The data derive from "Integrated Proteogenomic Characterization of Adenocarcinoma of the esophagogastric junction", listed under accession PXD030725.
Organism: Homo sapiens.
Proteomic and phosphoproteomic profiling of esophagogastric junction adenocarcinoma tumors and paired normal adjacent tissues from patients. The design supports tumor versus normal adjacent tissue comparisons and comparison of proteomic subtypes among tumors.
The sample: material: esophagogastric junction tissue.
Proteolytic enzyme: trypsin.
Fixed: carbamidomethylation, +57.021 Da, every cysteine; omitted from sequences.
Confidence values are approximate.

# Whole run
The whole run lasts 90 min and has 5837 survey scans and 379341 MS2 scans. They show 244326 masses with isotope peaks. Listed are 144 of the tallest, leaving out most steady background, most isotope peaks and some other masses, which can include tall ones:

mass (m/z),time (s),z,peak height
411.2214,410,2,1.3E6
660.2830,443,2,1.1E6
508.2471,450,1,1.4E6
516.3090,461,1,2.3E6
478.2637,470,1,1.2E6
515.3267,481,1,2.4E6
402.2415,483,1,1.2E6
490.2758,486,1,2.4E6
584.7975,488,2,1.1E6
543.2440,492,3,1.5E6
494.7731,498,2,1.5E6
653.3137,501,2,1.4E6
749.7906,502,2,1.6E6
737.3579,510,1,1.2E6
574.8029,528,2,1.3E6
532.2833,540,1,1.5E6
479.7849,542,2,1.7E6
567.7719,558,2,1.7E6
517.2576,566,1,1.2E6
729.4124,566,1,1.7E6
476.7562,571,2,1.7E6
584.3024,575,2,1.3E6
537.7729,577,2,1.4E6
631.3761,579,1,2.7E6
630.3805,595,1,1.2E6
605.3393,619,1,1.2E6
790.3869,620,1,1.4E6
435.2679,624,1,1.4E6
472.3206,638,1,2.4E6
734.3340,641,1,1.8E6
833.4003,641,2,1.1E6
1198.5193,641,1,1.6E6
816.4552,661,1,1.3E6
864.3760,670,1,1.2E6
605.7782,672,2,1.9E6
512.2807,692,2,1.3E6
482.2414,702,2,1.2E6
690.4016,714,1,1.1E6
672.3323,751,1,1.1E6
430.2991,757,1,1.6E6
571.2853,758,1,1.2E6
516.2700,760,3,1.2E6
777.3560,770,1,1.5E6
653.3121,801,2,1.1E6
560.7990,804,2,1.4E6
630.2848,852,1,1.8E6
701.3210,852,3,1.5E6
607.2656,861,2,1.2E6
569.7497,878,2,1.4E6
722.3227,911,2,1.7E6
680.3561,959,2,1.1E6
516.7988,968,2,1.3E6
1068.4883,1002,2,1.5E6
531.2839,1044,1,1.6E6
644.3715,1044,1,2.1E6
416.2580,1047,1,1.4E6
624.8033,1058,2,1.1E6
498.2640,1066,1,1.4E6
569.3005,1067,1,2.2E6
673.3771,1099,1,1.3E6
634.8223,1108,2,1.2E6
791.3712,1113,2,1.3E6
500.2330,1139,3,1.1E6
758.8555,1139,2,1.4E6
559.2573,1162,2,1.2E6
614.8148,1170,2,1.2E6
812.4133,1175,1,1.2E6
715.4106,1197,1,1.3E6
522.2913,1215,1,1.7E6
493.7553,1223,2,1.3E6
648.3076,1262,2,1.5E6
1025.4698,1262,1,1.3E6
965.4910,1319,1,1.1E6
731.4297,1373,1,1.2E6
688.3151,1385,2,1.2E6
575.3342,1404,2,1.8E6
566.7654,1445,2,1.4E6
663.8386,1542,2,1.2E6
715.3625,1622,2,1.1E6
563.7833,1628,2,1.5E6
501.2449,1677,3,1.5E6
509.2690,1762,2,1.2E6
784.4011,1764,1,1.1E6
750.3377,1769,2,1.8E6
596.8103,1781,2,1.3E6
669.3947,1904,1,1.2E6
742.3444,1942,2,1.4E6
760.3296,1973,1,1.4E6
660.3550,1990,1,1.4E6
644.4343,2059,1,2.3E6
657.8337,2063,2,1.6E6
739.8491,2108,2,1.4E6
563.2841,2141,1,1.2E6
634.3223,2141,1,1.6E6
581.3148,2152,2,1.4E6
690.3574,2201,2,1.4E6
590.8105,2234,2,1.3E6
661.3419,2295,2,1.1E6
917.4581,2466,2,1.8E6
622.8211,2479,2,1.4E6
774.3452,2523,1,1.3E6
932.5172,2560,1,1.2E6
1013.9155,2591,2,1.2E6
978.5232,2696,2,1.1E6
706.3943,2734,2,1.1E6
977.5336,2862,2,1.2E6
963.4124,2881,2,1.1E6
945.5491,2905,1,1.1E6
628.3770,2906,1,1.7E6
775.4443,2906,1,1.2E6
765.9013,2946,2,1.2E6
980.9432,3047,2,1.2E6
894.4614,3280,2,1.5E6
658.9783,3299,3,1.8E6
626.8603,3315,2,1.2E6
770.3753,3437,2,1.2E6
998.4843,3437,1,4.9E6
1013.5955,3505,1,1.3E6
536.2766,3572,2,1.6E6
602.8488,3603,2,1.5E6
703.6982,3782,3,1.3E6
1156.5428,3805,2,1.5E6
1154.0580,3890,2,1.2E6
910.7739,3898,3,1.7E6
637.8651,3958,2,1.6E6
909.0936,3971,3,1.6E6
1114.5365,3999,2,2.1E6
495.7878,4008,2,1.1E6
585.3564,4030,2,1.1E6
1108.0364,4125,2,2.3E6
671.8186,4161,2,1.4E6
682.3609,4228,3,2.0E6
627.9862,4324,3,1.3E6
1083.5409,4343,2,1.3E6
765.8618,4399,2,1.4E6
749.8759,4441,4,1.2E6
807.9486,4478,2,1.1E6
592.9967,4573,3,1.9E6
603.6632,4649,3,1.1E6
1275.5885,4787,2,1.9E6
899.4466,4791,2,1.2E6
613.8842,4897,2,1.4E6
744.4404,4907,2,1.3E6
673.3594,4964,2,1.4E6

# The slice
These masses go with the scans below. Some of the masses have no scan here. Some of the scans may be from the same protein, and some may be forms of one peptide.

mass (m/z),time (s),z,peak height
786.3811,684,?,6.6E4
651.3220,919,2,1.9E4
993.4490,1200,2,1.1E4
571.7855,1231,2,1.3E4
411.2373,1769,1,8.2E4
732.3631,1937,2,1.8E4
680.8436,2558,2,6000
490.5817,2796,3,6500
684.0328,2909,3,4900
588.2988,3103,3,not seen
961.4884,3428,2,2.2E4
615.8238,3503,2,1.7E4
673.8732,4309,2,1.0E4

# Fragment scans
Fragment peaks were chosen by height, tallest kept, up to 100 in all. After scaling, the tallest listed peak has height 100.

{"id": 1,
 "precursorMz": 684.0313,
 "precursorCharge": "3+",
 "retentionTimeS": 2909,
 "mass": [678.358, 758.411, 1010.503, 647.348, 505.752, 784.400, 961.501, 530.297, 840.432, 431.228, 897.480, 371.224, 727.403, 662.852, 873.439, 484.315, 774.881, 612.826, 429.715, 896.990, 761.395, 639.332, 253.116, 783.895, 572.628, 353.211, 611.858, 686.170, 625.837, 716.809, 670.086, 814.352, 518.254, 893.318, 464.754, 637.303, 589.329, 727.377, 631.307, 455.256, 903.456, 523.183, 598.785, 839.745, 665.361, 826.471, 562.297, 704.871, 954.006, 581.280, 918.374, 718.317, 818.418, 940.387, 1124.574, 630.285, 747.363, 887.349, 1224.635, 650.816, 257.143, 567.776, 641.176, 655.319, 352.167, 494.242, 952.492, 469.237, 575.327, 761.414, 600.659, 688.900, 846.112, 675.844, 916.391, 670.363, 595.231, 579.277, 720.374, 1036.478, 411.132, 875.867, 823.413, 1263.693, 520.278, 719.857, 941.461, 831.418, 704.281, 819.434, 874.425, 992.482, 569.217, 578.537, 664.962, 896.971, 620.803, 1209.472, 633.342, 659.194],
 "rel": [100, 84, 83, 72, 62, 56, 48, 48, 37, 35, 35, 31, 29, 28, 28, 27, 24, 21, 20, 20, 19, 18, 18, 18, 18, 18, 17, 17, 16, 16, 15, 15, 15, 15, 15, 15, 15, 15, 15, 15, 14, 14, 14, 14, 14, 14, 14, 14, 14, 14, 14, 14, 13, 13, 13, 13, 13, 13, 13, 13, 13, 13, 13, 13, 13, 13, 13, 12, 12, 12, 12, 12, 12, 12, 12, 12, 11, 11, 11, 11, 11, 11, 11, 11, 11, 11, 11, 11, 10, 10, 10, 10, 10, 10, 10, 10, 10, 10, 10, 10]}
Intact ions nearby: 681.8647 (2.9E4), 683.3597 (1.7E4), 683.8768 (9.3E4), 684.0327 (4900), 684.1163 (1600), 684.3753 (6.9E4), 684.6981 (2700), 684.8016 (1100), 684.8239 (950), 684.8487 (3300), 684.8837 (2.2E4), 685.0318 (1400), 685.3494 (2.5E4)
Potential peptides:
* KEIIQDVTLHDLDVANAR (prob. 0.99)
From: RuvB-like 1 (RUVBL1, Q9Y265)
What each peak is: 257.143: y5-NH3 2+, 353.211: b3-H2O, 371.224: b3, 431.228: y4, 455.256: b8-H2O 2+, 484.315: b4, 505.752: y9 2+, 530.297: y5, 562.297: y10 2+, 589.329: b10 2+, 612.826: y11 2+, 678.358: p-NH3 3+, 719.857: y13 2+, 727.403: b6, 758.411: y7, 774.881: y14-H2O 2+, 783.895: y14 2+, 826.471: b7, 831.418: y15-H2O 2+, 840.432: y15 2+, 873.439: y8, 896.990: y16 2+, 952.492: y17-H2O 2+, 961.501: y17 2+, 992.482: y9-H2O, 1010.503: y9, 1224.635: y11

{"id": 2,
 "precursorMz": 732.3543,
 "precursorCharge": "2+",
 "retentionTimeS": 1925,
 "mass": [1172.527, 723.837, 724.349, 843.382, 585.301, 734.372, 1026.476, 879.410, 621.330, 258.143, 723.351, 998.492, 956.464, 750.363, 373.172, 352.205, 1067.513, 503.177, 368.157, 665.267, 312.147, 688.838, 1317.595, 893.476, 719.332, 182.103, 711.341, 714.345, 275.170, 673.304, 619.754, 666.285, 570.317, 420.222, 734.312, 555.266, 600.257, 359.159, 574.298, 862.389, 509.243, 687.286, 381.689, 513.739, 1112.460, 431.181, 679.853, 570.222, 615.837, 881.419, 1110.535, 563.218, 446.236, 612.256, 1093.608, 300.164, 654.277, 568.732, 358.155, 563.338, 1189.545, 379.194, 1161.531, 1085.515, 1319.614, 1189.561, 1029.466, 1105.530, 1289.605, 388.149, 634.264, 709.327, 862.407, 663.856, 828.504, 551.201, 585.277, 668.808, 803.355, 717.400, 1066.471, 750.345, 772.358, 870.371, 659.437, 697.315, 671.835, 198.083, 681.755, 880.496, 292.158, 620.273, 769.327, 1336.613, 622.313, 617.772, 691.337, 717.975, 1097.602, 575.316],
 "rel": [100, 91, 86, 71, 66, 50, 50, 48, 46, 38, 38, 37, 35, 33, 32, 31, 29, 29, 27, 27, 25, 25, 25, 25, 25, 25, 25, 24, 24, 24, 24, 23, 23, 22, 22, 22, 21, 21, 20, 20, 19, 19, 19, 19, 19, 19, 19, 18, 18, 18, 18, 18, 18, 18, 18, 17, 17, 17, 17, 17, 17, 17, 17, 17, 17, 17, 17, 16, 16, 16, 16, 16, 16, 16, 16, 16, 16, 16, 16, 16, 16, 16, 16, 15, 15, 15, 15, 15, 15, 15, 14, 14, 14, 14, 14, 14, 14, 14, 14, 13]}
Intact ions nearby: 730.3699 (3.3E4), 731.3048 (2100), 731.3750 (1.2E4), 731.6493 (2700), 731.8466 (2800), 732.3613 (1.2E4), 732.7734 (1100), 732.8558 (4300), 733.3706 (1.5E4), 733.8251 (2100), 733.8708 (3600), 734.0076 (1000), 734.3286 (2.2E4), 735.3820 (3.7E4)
Potential peptides:
* KYSEIEEFYQK (prob. 0.99)
From: HCLS1-binding protein 3 (HS1BP3, Q53T59)
What each peak is: 258.143: y2-NH3, 275.170: y2, 379.194: b3, 420.222: y3-H2O, 513.739: b8 2+, 585.301: y4, 621.330: b5, 697.315: y5-NH3, 714.345: y5, 723.351: p-H2O 2+, 723.837: p-NH3 2+, 750.363: b6, 843.382: y6, 862.389: b7-NH3, 879.410: b7, 956.464: y7, 1026.476: b8, 1067.513: y8-H2O, 1085.515: y8, 1172.527: y9, 1189.545: b9, 1289.605: a10, 1317.595: b10

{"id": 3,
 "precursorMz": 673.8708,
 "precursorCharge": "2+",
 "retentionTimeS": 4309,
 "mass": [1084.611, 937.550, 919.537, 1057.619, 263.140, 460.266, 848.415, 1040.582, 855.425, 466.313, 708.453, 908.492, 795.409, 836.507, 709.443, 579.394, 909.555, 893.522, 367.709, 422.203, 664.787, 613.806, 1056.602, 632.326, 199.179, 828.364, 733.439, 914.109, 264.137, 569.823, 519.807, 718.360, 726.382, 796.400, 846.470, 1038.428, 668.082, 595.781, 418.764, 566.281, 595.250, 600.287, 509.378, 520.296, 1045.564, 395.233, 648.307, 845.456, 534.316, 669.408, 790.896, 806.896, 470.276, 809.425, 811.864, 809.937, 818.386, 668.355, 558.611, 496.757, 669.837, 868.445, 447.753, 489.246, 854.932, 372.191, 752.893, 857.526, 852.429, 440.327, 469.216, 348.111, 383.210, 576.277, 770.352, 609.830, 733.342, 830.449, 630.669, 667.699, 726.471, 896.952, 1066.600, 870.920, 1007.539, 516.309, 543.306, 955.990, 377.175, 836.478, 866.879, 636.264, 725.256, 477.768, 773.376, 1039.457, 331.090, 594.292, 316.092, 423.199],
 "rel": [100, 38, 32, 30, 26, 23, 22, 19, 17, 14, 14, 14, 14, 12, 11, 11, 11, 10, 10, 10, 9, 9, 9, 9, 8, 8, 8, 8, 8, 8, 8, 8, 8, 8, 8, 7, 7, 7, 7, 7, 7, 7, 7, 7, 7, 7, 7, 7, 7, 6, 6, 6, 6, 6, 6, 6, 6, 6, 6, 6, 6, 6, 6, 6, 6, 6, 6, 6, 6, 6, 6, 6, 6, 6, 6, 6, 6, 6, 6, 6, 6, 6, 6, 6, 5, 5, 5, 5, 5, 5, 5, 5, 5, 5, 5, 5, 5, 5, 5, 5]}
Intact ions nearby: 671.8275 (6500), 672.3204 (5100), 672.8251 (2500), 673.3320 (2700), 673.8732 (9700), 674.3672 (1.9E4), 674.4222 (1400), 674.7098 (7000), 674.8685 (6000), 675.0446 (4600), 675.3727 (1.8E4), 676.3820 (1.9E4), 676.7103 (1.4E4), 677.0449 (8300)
Potential peptides:
* IRPVIEQTFPF (prob. 0.99)
From: NAD(P)H oxidoreductase RTN4IP1, mitochondrial (RTN4IP1, Q8WWV3)
What each peak is: 263.140: y2, 460.266: b8-H2O 2+, 466.313: b4, 579.394: b5, 708.453: b6, 836.507: b7, 909.555: a8, 919.537: b8-H2O, 937.550: b8, 1066.600: b9-H2O, 1084.611: b9

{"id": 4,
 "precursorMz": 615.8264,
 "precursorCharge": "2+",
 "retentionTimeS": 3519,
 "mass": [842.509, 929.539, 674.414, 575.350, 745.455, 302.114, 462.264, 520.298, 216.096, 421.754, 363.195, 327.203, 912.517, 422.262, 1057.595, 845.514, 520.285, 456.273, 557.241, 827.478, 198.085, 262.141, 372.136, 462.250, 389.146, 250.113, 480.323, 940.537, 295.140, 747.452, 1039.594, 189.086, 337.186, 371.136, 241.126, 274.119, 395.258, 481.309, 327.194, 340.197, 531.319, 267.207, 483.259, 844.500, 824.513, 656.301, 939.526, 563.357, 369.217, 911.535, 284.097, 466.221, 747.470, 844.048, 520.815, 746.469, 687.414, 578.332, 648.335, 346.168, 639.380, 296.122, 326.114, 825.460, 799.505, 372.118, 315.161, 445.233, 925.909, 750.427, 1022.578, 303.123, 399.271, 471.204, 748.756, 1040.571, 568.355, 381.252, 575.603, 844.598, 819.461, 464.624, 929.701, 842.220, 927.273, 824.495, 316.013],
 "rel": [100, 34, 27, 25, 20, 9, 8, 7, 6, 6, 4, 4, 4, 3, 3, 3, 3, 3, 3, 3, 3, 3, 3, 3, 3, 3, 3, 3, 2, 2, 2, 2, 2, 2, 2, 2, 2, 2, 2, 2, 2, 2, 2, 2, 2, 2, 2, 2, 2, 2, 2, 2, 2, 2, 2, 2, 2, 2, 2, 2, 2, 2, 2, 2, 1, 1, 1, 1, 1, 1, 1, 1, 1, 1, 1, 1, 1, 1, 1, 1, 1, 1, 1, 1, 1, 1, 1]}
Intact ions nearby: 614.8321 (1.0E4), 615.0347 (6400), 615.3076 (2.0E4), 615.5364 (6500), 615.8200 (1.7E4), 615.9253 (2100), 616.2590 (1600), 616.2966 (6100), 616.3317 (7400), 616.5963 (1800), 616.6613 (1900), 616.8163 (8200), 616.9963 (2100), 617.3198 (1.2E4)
Potential peptides:
* (ac)-MQSPAVLVTSR (prob. 0.99)
From: HCLS1-binding protein 3 (HS1BP3, Q53T59)
What each peak is: 189.086: internal TS, 198.085: internal QS-H2O, 216.096: internal QS, 274.119: a2, 302.114: b2, 346.168: y3-NH3, 363.195: y3, 371.136: b3-H2O, 372.118: b3-NH3, 389.146: b3, 421.754: y8 2+, 445.233: y4-NH3, 456.273: y9-H2O 2+, 462.264: y4, 520.298: y10-H2O 2+, 557.241: b5, 575.350: y5, 656.301: b6, 674.414: y6, 745.455: y7, 824.495: y8-H2O, 842.509: y8, 911.535: y9-H2O, 912.517: y9-NH3, 929.539: y9, 1039.594: y10-H2O, 1040.571: y10-NH3, 1057.595: y10

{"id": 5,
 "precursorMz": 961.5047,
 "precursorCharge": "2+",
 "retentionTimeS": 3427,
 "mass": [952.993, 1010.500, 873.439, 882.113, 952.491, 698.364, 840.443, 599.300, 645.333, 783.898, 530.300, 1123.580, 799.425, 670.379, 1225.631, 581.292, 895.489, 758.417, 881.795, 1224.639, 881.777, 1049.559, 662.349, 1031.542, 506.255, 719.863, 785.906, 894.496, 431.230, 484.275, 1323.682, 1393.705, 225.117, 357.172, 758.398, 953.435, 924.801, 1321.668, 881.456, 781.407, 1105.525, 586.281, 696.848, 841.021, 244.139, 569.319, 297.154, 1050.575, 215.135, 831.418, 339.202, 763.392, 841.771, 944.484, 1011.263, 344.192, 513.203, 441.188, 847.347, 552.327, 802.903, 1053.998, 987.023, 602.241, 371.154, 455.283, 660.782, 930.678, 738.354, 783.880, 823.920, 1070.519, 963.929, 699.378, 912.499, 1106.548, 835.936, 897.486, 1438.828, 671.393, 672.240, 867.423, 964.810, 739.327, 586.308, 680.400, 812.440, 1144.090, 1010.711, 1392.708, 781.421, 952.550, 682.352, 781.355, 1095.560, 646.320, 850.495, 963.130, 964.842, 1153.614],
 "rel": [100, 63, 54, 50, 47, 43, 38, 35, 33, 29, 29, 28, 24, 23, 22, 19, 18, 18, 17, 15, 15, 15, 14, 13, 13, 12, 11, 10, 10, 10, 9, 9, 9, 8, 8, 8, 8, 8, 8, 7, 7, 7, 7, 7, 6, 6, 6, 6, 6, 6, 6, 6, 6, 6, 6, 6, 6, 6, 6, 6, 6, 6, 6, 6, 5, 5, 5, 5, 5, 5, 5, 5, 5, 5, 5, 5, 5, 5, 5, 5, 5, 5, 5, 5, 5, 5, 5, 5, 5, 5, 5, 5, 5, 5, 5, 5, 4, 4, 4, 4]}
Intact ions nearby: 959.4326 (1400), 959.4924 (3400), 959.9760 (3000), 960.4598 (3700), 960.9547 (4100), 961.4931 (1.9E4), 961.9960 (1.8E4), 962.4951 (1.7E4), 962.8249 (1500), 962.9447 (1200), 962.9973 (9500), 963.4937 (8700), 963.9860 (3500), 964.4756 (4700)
Compared with scan 1, the neutral mass is about 128.08 Da lighter. Shared peaks include that scan's y5, y7, y8, y9, y11, y13 2+, y14 2+ and y15 2+.
Potential peptides:
* EIIQDVTLHDLDVANAR (prob. 0.99)
From: RuvB-like 1 (RUVBL1, Q9Y265)
What each peak is: 357.172: internal IQD, 431.230: y4, 484.275: b4, 530.300: y5, 581.292: b5-H2O, 599.300: b5, 645.333: y6, 662.349: y12 2+, 670.379: a6, 696.848: b12 2+, 698.364: b6, 719.863: y13 2+, 758.417: y7, 781.407: b7-H2O, 783.898: y14 2+, 799.425: b7, 831.418: y15-H2O 2+, 840.443: y15 2+, 873.439: y8, 894.496: b8-H2O, 895.489: b8-NH3, 912.499: b8, 952.491: p-H2O 2+, 952.993: p-NH3 2+, 1010.500: y9, 1031.542: b9-H2O, 1049.559: b9, 1106.548: y10-NH3, 1123.580: y10, 1224.639: y11, 1323.682: y12, 1392.708: b12

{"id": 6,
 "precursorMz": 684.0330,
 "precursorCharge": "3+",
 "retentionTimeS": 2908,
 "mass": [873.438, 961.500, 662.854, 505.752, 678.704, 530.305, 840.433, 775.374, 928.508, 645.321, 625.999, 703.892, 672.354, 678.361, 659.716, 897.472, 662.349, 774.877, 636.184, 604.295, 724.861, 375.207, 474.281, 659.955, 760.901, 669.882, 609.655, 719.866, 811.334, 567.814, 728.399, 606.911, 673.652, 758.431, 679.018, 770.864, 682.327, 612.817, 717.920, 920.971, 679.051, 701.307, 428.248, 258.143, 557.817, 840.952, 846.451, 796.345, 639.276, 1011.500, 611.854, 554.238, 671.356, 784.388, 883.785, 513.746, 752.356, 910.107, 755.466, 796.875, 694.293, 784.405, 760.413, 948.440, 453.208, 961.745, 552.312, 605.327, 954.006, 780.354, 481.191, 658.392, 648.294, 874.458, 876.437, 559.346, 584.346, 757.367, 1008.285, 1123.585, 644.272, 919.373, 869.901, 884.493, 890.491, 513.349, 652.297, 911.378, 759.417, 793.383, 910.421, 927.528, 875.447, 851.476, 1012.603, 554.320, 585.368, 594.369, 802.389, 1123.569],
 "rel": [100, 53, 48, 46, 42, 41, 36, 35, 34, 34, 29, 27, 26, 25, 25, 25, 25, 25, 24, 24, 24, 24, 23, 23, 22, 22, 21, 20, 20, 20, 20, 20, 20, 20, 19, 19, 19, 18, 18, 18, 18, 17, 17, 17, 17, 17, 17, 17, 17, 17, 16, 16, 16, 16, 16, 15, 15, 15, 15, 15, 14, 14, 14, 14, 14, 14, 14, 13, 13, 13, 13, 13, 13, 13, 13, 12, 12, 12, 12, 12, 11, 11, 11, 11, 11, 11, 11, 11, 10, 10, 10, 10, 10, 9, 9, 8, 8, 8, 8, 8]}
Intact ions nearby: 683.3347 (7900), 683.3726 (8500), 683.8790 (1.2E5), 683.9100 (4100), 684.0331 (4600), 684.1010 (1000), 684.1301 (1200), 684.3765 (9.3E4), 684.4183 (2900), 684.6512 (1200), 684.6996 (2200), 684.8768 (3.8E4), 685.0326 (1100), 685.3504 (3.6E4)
Same precursor as scan 1 and at about the same time. Shared peaks include that scan's y5, y8, y9 2+, y11 2+, y13 2+, y15 2+ and y17 2+.
Potential peptides:
* KEIIQDVTLHDLDVANAR (prob. 0.99)
From: RuvB-like 1 (RUVBL1, Q9Y265)
What each peak is: 258.143: b2, 505.752: y9 2+, 530.305: y5, 594.369: b5-H2O, 612.817: y11 2+, 645.321: y6, 662.349: y12 2+, 678.361: p-NH3 3+, 719.866: y13 2+, 760.901: b13 2+, 774.877: y14-H2O 2+, 775.374: y14-NH3 2+, 840.433: y15 2+, 873.438: y8, 961.500: y17 2+, 1123.585: y10

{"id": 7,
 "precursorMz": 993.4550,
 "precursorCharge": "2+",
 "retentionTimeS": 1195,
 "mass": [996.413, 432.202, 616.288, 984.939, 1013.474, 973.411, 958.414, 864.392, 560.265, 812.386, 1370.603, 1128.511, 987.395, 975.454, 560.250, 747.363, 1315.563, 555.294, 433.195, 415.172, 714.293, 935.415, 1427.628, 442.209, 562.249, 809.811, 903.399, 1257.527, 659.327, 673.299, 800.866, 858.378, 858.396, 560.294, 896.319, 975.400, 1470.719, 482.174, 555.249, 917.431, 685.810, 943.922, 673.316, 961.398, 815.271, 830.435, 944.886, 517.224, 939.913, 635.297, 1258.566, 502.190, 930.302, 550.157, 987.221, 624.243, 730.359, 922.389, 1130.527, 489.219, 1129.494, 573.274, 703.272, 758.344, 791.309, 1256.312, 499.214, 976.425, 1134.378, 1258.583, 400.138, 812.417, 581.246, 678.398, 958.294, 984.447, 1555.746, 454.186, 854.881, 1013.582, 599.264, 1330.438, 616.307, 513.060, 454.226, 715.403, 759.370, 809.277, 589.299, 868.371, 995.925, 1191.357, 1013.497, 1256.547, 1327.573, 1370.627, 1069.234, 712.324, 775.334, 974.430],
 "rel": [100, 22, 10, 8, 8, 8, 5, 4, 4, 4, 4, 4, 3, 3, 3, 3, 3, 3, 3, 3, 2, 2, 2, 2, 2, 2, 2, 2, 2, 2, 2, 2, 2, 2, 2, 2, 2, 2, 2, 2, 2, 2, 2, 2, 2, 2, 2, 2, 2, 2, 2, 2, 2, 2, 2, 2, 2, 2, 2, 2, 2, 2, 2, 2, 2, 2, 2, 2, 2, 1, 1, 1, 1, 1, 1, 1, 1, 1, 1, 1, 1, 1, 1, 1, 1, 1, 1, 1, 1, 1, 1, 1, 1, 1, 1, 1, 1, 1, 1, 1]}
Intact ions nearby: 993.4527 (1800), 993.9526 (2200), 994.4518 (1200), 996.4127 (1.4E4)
Potential peptides:
* TGTQEVGGQDPGEAVQPCR (prob. 0.99)
From: Opioid growth factor receptor (OGFR, Q9NZT2)
What each peak is: 415.172: y3-NH3, 432.202: y3, 454.226: internal PGEAV, 499.214: b5-H2O, 517.224: b5, 560.265: y4, 599.264: b6-NH3, 616.288: b6, 659.327: y5, 673.316: b7, 685.810: y13 2+, 712.324: b8-H2O, 730.359: y6, 854.881: y16-H2O 2+, 858.396: b9, 973.411: b10, 984.447: p-H2O 2+, 984.939: p-NH3 2+, 1013.474: y9, 1128.511: y10, 1256.547: b13, 1327.573: b14, 1370.603: y13

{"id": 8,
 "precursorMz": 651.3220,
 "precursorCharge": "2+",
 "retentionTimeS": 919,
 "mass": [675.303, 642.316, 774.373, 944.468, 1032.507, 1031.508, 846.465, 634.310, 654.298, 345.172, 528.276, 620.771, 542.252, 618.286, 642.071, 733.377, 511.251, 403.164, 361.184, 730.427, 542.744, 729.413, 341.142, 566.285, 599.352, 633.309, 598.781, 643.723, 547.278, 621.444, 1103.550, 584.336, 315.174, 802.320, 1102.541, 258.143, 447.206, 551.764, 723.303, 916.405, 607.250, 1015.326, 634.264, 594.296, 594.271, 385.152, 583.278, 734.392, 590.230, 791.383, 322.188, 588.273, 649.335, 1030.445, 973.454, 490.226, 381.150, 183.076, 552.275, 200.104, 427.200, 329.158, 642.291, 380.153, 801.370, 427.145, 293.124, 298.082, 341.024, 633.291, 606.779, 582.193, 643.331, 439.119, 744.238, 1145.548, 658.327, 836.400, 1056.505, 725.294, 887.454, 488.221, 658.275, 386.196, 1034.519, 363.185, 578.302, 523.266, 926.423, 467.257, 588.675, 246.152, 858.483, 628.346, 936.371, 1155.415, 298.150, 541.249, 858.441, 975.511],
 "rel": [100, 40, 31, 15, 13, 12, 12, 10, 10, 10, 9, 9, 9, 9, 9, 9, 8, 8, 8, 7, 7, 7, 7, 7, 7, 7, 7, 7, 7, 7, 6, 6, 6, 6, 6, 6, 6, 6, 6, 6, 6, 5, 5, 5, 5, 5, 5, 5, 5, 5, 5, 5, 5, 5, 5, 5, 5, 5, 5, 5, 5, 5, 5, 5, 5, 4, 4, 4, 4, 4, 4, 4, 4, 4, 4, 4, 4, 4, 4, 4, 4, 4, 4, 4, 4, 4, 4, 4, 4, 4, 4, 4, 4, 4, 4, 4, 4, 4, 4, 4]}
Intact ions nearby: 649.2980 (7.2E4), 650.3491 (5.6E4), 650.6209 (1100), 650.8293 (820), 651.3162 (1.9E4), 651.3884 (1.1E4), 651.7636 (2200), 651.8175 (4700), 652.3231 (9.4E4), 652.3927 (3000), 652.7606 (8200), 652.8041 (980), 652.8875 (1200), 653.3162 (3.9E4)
Potential peptides:
* QAASGLVGQEN(deam)AR (prob. 0.95)
From: RuvB-like 1 (RUVBL1, Q9Y265)
What each peak is: 183.076: b2-NH3, 200.104: b2, 246.152: y2, 258.143: internal SGL, 329.158: y6-H2O 2+, 341.142: b4-NH3, 361.184: y3, 490.226: y4, 511.251: b6-NH3, 528.276: b6, 578.302: y12-H2O 2+, 618.286: y5, 642.316: p-H2O 2+, 658.275: y6-NH3, 675.303: y6, 774.373: y7, 887.454: y8, 944.468: y9, 1031.508: y10, 1032.507: y10 13C, 1056.505: b11, 1102.541: y11, 1103.550: y11 13C

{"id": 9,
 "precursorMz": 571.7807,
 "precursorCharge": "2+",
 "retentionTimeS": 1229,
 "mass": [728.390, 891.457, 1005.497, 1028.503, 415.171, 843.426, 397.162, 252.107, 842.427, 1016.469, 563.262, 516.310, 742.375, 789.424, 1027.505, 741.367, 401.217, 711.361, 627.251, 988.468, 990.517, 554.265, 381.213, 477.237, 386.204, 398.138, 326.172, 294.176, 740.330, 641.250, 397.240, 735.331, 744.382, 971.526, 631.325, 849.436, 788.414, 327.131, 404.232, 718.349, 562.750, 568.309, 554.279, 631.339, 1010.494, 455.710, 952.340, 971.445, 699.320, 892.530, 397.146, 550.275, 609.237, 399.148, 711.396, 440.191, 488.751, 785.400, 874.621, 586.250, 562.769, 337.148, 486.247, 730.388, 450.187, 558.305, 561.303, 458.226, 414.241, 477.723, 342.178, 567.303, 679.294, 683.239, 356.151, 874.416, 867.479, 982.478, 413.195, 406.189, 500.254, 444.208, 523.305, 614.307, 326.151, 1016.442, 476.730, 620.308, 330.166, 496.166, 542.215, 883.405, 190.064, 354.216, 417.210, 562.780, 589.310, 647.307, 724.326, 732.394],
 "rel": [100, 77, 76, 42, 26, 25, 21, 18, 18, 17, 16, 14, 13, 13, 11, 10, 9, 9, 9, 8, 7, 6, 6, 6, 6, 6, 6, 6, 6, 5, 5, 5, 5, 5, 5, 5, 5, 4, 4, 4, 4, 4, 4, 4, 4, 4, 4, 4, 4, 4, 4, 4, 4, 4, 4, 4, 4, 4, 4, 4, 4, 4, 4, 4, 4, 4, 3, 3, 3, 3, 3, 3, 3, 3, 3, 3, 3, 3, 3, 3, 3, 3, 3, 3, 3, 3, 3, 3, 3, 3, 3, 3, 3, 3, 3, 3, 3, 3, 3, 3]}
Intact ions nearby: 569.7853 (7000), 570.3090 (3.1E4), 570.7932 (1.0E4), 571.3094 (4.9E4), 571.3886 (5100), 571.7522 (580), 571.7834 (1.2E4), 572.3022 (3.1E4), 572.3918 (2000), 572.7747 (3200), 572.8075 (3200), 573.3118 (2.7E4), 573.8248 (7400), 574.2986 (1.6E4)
Potential peptides:
* HNYPDLVER (prob. 0.99)
From: Opioid growth factor receptor (OGFR, Q9NZT2)
What each peak is: 252.107: b2, 326.172: internal PDL, 386.204: y3-NH3, 397.162: b3-H2O, 398.138: b3-NH3, 415.171: b3, 516.310: y4, 554.279: internal PDLVE, 562.780: p-H2O 2+, 563.262: p-NH3 2+, 609.237: b5-H2O, 614.307: y5-NH3, 627.251: b5, 631.339: y5, 711.361: y6-NH3, 728.390: y6, 740.330: b6, 874.416: y7-NH3, 891.457: y7, 988.468: y8-NH3, 1005.497: y8

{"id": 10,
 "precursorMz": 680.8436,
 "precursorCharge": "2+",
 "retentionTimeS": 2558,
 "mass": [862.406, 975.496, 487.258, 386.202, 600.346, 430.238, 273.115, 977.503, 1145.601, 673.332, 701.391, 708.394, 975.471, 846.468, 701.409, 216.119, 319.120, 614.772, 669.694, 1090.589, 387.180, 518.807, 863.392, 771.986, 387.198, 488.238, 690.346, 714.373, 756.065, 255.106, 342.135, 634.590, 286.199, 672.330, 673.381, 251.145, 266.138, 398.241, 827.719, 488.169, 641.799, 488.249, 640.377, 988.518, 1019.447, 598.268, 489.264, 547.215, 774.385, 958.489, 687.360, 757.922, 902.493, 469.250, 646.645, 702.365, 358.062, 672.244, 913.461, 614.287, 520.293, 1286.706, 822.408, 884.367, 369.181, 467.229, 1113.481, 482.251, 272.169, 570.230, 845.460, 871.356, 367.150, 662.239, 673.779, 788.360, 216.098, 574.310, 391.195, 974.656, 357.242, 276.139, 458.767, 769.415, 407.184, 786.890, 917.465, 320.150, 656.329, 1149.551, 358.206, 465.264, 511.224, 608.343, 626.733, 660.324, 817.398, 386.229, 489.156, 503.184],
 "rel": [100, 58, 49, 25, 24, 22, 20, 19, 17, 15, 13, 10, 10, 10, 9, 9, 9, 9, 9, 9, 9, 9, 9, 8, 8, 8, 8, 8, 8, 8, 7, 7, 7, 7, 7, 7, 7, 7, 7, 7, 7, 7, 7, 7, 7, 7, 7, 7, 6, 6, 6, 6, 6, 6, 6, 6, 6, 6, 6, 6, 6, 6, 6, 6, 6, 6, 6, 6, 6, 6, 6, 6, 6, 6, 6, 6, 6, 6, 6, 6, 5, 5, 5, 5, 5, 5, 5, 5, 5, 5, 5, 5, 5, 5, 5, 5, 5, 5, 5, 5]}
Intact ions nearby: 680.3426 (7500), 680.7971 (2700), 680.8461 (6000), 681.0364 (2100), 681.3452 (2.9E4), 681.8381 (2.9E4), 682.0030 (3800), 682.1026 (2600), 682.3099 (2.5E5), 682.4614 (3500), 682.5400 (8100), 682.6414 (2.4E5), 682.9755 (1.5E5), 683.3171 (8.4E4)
Potential peptides: no peptide assigned

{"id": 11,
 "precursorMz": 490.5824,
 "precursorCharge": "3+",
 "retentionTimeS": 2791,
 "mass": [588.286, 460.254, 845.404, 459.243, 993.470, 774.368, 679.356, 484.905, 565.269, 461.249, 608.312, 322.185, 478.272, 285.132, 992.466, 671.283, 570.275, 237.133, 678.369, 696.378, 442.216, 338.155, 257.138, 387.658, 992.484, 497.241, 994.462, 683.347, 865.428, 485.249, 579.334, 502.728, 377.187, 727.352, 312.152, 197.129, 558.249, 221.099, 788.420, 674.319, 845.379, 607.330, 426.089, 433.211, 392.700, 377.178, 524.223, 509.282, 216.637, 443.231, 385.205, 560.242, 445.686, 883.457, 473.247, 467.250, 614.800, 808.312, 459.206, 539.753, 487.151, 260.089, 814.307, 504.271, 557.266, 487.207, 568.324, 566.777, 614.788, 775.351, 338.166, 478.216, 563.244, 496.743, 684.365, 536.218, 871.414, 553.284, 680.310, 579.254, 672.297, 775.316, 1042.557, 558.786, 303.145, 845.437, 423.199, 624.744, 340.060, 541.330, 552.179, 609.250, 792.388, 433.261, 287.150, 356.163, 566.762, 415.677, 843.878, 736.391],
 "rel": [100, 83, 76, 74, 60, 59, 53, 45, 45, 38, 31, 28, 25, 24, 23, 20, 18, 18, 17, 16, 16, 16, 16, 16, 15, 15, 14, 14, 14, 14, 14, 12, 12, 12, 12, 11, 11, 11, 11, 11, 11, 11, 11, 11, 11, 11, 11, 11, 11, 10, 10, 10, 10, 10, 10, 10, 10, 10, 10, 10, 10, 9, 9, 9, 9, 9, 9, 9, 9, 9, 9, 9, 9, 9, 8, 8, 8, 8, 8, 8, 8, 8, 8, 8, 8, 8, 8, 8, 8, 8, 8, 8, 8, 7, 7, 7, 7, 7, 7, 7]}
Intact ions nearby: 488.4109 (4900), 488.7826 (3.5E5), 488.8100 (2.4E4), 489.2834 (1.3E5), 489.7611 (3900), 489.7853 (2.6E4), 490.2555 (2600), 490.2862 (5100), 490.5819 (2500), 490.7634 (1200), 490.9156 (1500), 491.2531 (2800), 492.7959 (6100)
Potential peptides:
* QLVHFAWEHFR (prob. 0.99)
From: Opioid growth factor receptor (OGFR, Q9NZT2)
What each peak is: 237.133: internal VH, 257.138: internal HF-CO, 285.132: internal HF, 322.185: y2, 377.178: y8 3+, 423.199: y6 2+, 433.211: b7-NH3 2+, 442.216: y3-NH3, 459.243: y3, 461.249: b4-NH3, 478.272: b4, 484.905: p-NH3 3+, 496.743: y7 2+, 497.241: b8-H2O 2+, 524.223: internal AWEH, 565.269: y8 2+, 570.275: y4-H2O, 588.286: y4, 607.330: b5-H2O, 608.312: b5-NH3, 614.800: y9 2+, 678.369: b6-H2O, 679.356: b6-NH3, 696.378: b6, 774.368: y5, 845.404: y6, 865.428: b7-NH3, 992.466: y7, 993.470: b8-H2O, 994.462: b8-NH3

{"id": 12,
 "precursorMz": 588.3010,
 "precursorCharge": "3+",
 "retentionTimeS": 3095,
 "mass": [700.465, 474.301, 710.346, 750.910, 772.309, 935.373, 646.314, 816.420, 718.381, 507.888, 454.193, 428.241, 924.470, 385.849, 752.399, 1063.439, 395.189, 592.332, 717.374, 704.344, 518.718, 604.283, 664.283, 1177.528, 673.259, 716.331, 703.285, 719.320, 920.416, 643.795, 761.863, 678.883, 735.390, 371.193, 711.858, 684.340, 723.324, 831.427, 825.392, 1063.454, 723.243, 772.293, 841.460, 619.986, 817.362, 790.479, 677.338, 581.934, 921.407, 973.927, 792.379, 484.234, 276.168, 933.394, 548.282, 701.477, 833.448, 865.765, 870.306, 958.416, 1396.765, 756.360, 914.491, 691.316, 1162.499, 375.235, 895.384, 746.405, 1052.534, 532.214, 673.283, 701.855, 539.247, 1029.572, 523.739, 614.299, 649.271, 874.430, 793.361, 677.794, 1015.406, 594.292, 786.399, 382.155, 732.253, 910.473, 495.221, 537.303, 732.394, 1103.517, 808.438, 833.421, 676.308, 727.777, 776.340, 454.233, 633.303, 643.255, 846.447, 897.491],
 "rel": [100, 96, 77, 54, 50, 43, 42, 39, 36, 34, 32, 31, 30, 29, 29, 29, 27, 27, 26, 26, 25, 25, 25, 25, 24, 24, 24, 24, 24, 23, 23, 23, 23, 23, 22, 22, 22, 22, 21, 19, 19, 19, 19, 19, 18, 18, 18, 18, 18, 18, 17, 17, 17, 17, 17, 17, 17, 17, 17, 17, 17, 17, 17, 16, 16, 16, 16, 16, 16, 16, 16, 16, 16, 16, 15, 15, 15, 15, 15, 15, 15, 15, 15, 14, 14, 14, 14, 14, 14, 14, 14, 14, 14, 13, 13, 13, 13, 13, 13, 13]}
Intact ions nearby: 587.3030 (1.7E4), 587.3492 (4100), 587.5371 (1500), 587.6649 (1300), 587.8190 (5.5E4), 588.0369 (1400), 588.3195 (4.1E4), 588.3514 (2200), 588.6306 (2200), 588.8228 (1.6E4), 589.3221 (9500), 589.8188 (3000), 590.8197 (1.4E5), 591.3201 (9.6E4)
Potential peptides:
* MMSGHVEYQILVVTR (prob. 0.99)
From: HCLS1-binding protein 3 (HS1BP3, Q53T59)
What each peak is: 276.168: y2, 375.235: y3, 474.301: y4, 532.214: b9 2+, 678.883: y11 2+, 700.465: y6, 750.910: y13 2+, 772.309: b7, 816.420: y14 2+, 935.373: b8, 1063.439: b9, 1396.765: y12-NH3

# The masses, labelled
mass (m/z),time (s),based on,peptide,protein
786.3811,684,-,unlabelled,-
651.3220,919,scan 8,QAASGLVGQEN(deam)AR,RUVBL1
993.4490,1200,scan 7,TGTQEVGGQDPGEAVQPCR,OGFR
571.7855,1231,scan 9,HNYPDLVER,OGFR
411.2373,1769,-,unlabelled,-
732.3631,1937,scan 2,KYSEIEEFYQK,HS1BP3
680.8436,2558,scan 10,unlabelled,-
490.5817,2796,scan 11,QLVHFAWEHFR,OGFR
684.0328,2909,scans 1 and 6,KEIIQDVTLHDLDVANAR,RUVBL1
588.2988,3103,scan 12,MMSGHVEYQILVVTR,HS1BP3
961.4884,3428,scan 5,EIIQDVTLHDLDVANAR,RUVBL1
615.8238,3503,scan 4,(ac)-MQSPAVLVTSR,HS1BP3
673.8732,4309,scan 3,IRPVIEQTFPF,RTN4IP1

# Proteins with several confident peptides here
- Scans 1, 5, 6 and 8: 3 peptides of RuvB-like 1 (RUVBL1, Q9Y265). These scans cover residues 34-46 and 232-249 of its 456 residues.
- Scans 2, 4 and 12: 3 peptides of HCLS1-binding protein 3 (HS1BP3, Q53T59). These scans cover residues 1-11, 34-48 and 70-80 of its 392 residues.
- Scans 7, 9 and 11: 3 peptides of Opioid growth factor receptor (OGFR, Q9NZT2). These scans cover residues 77-85, 269-279 and 426-444 of its 677 residues.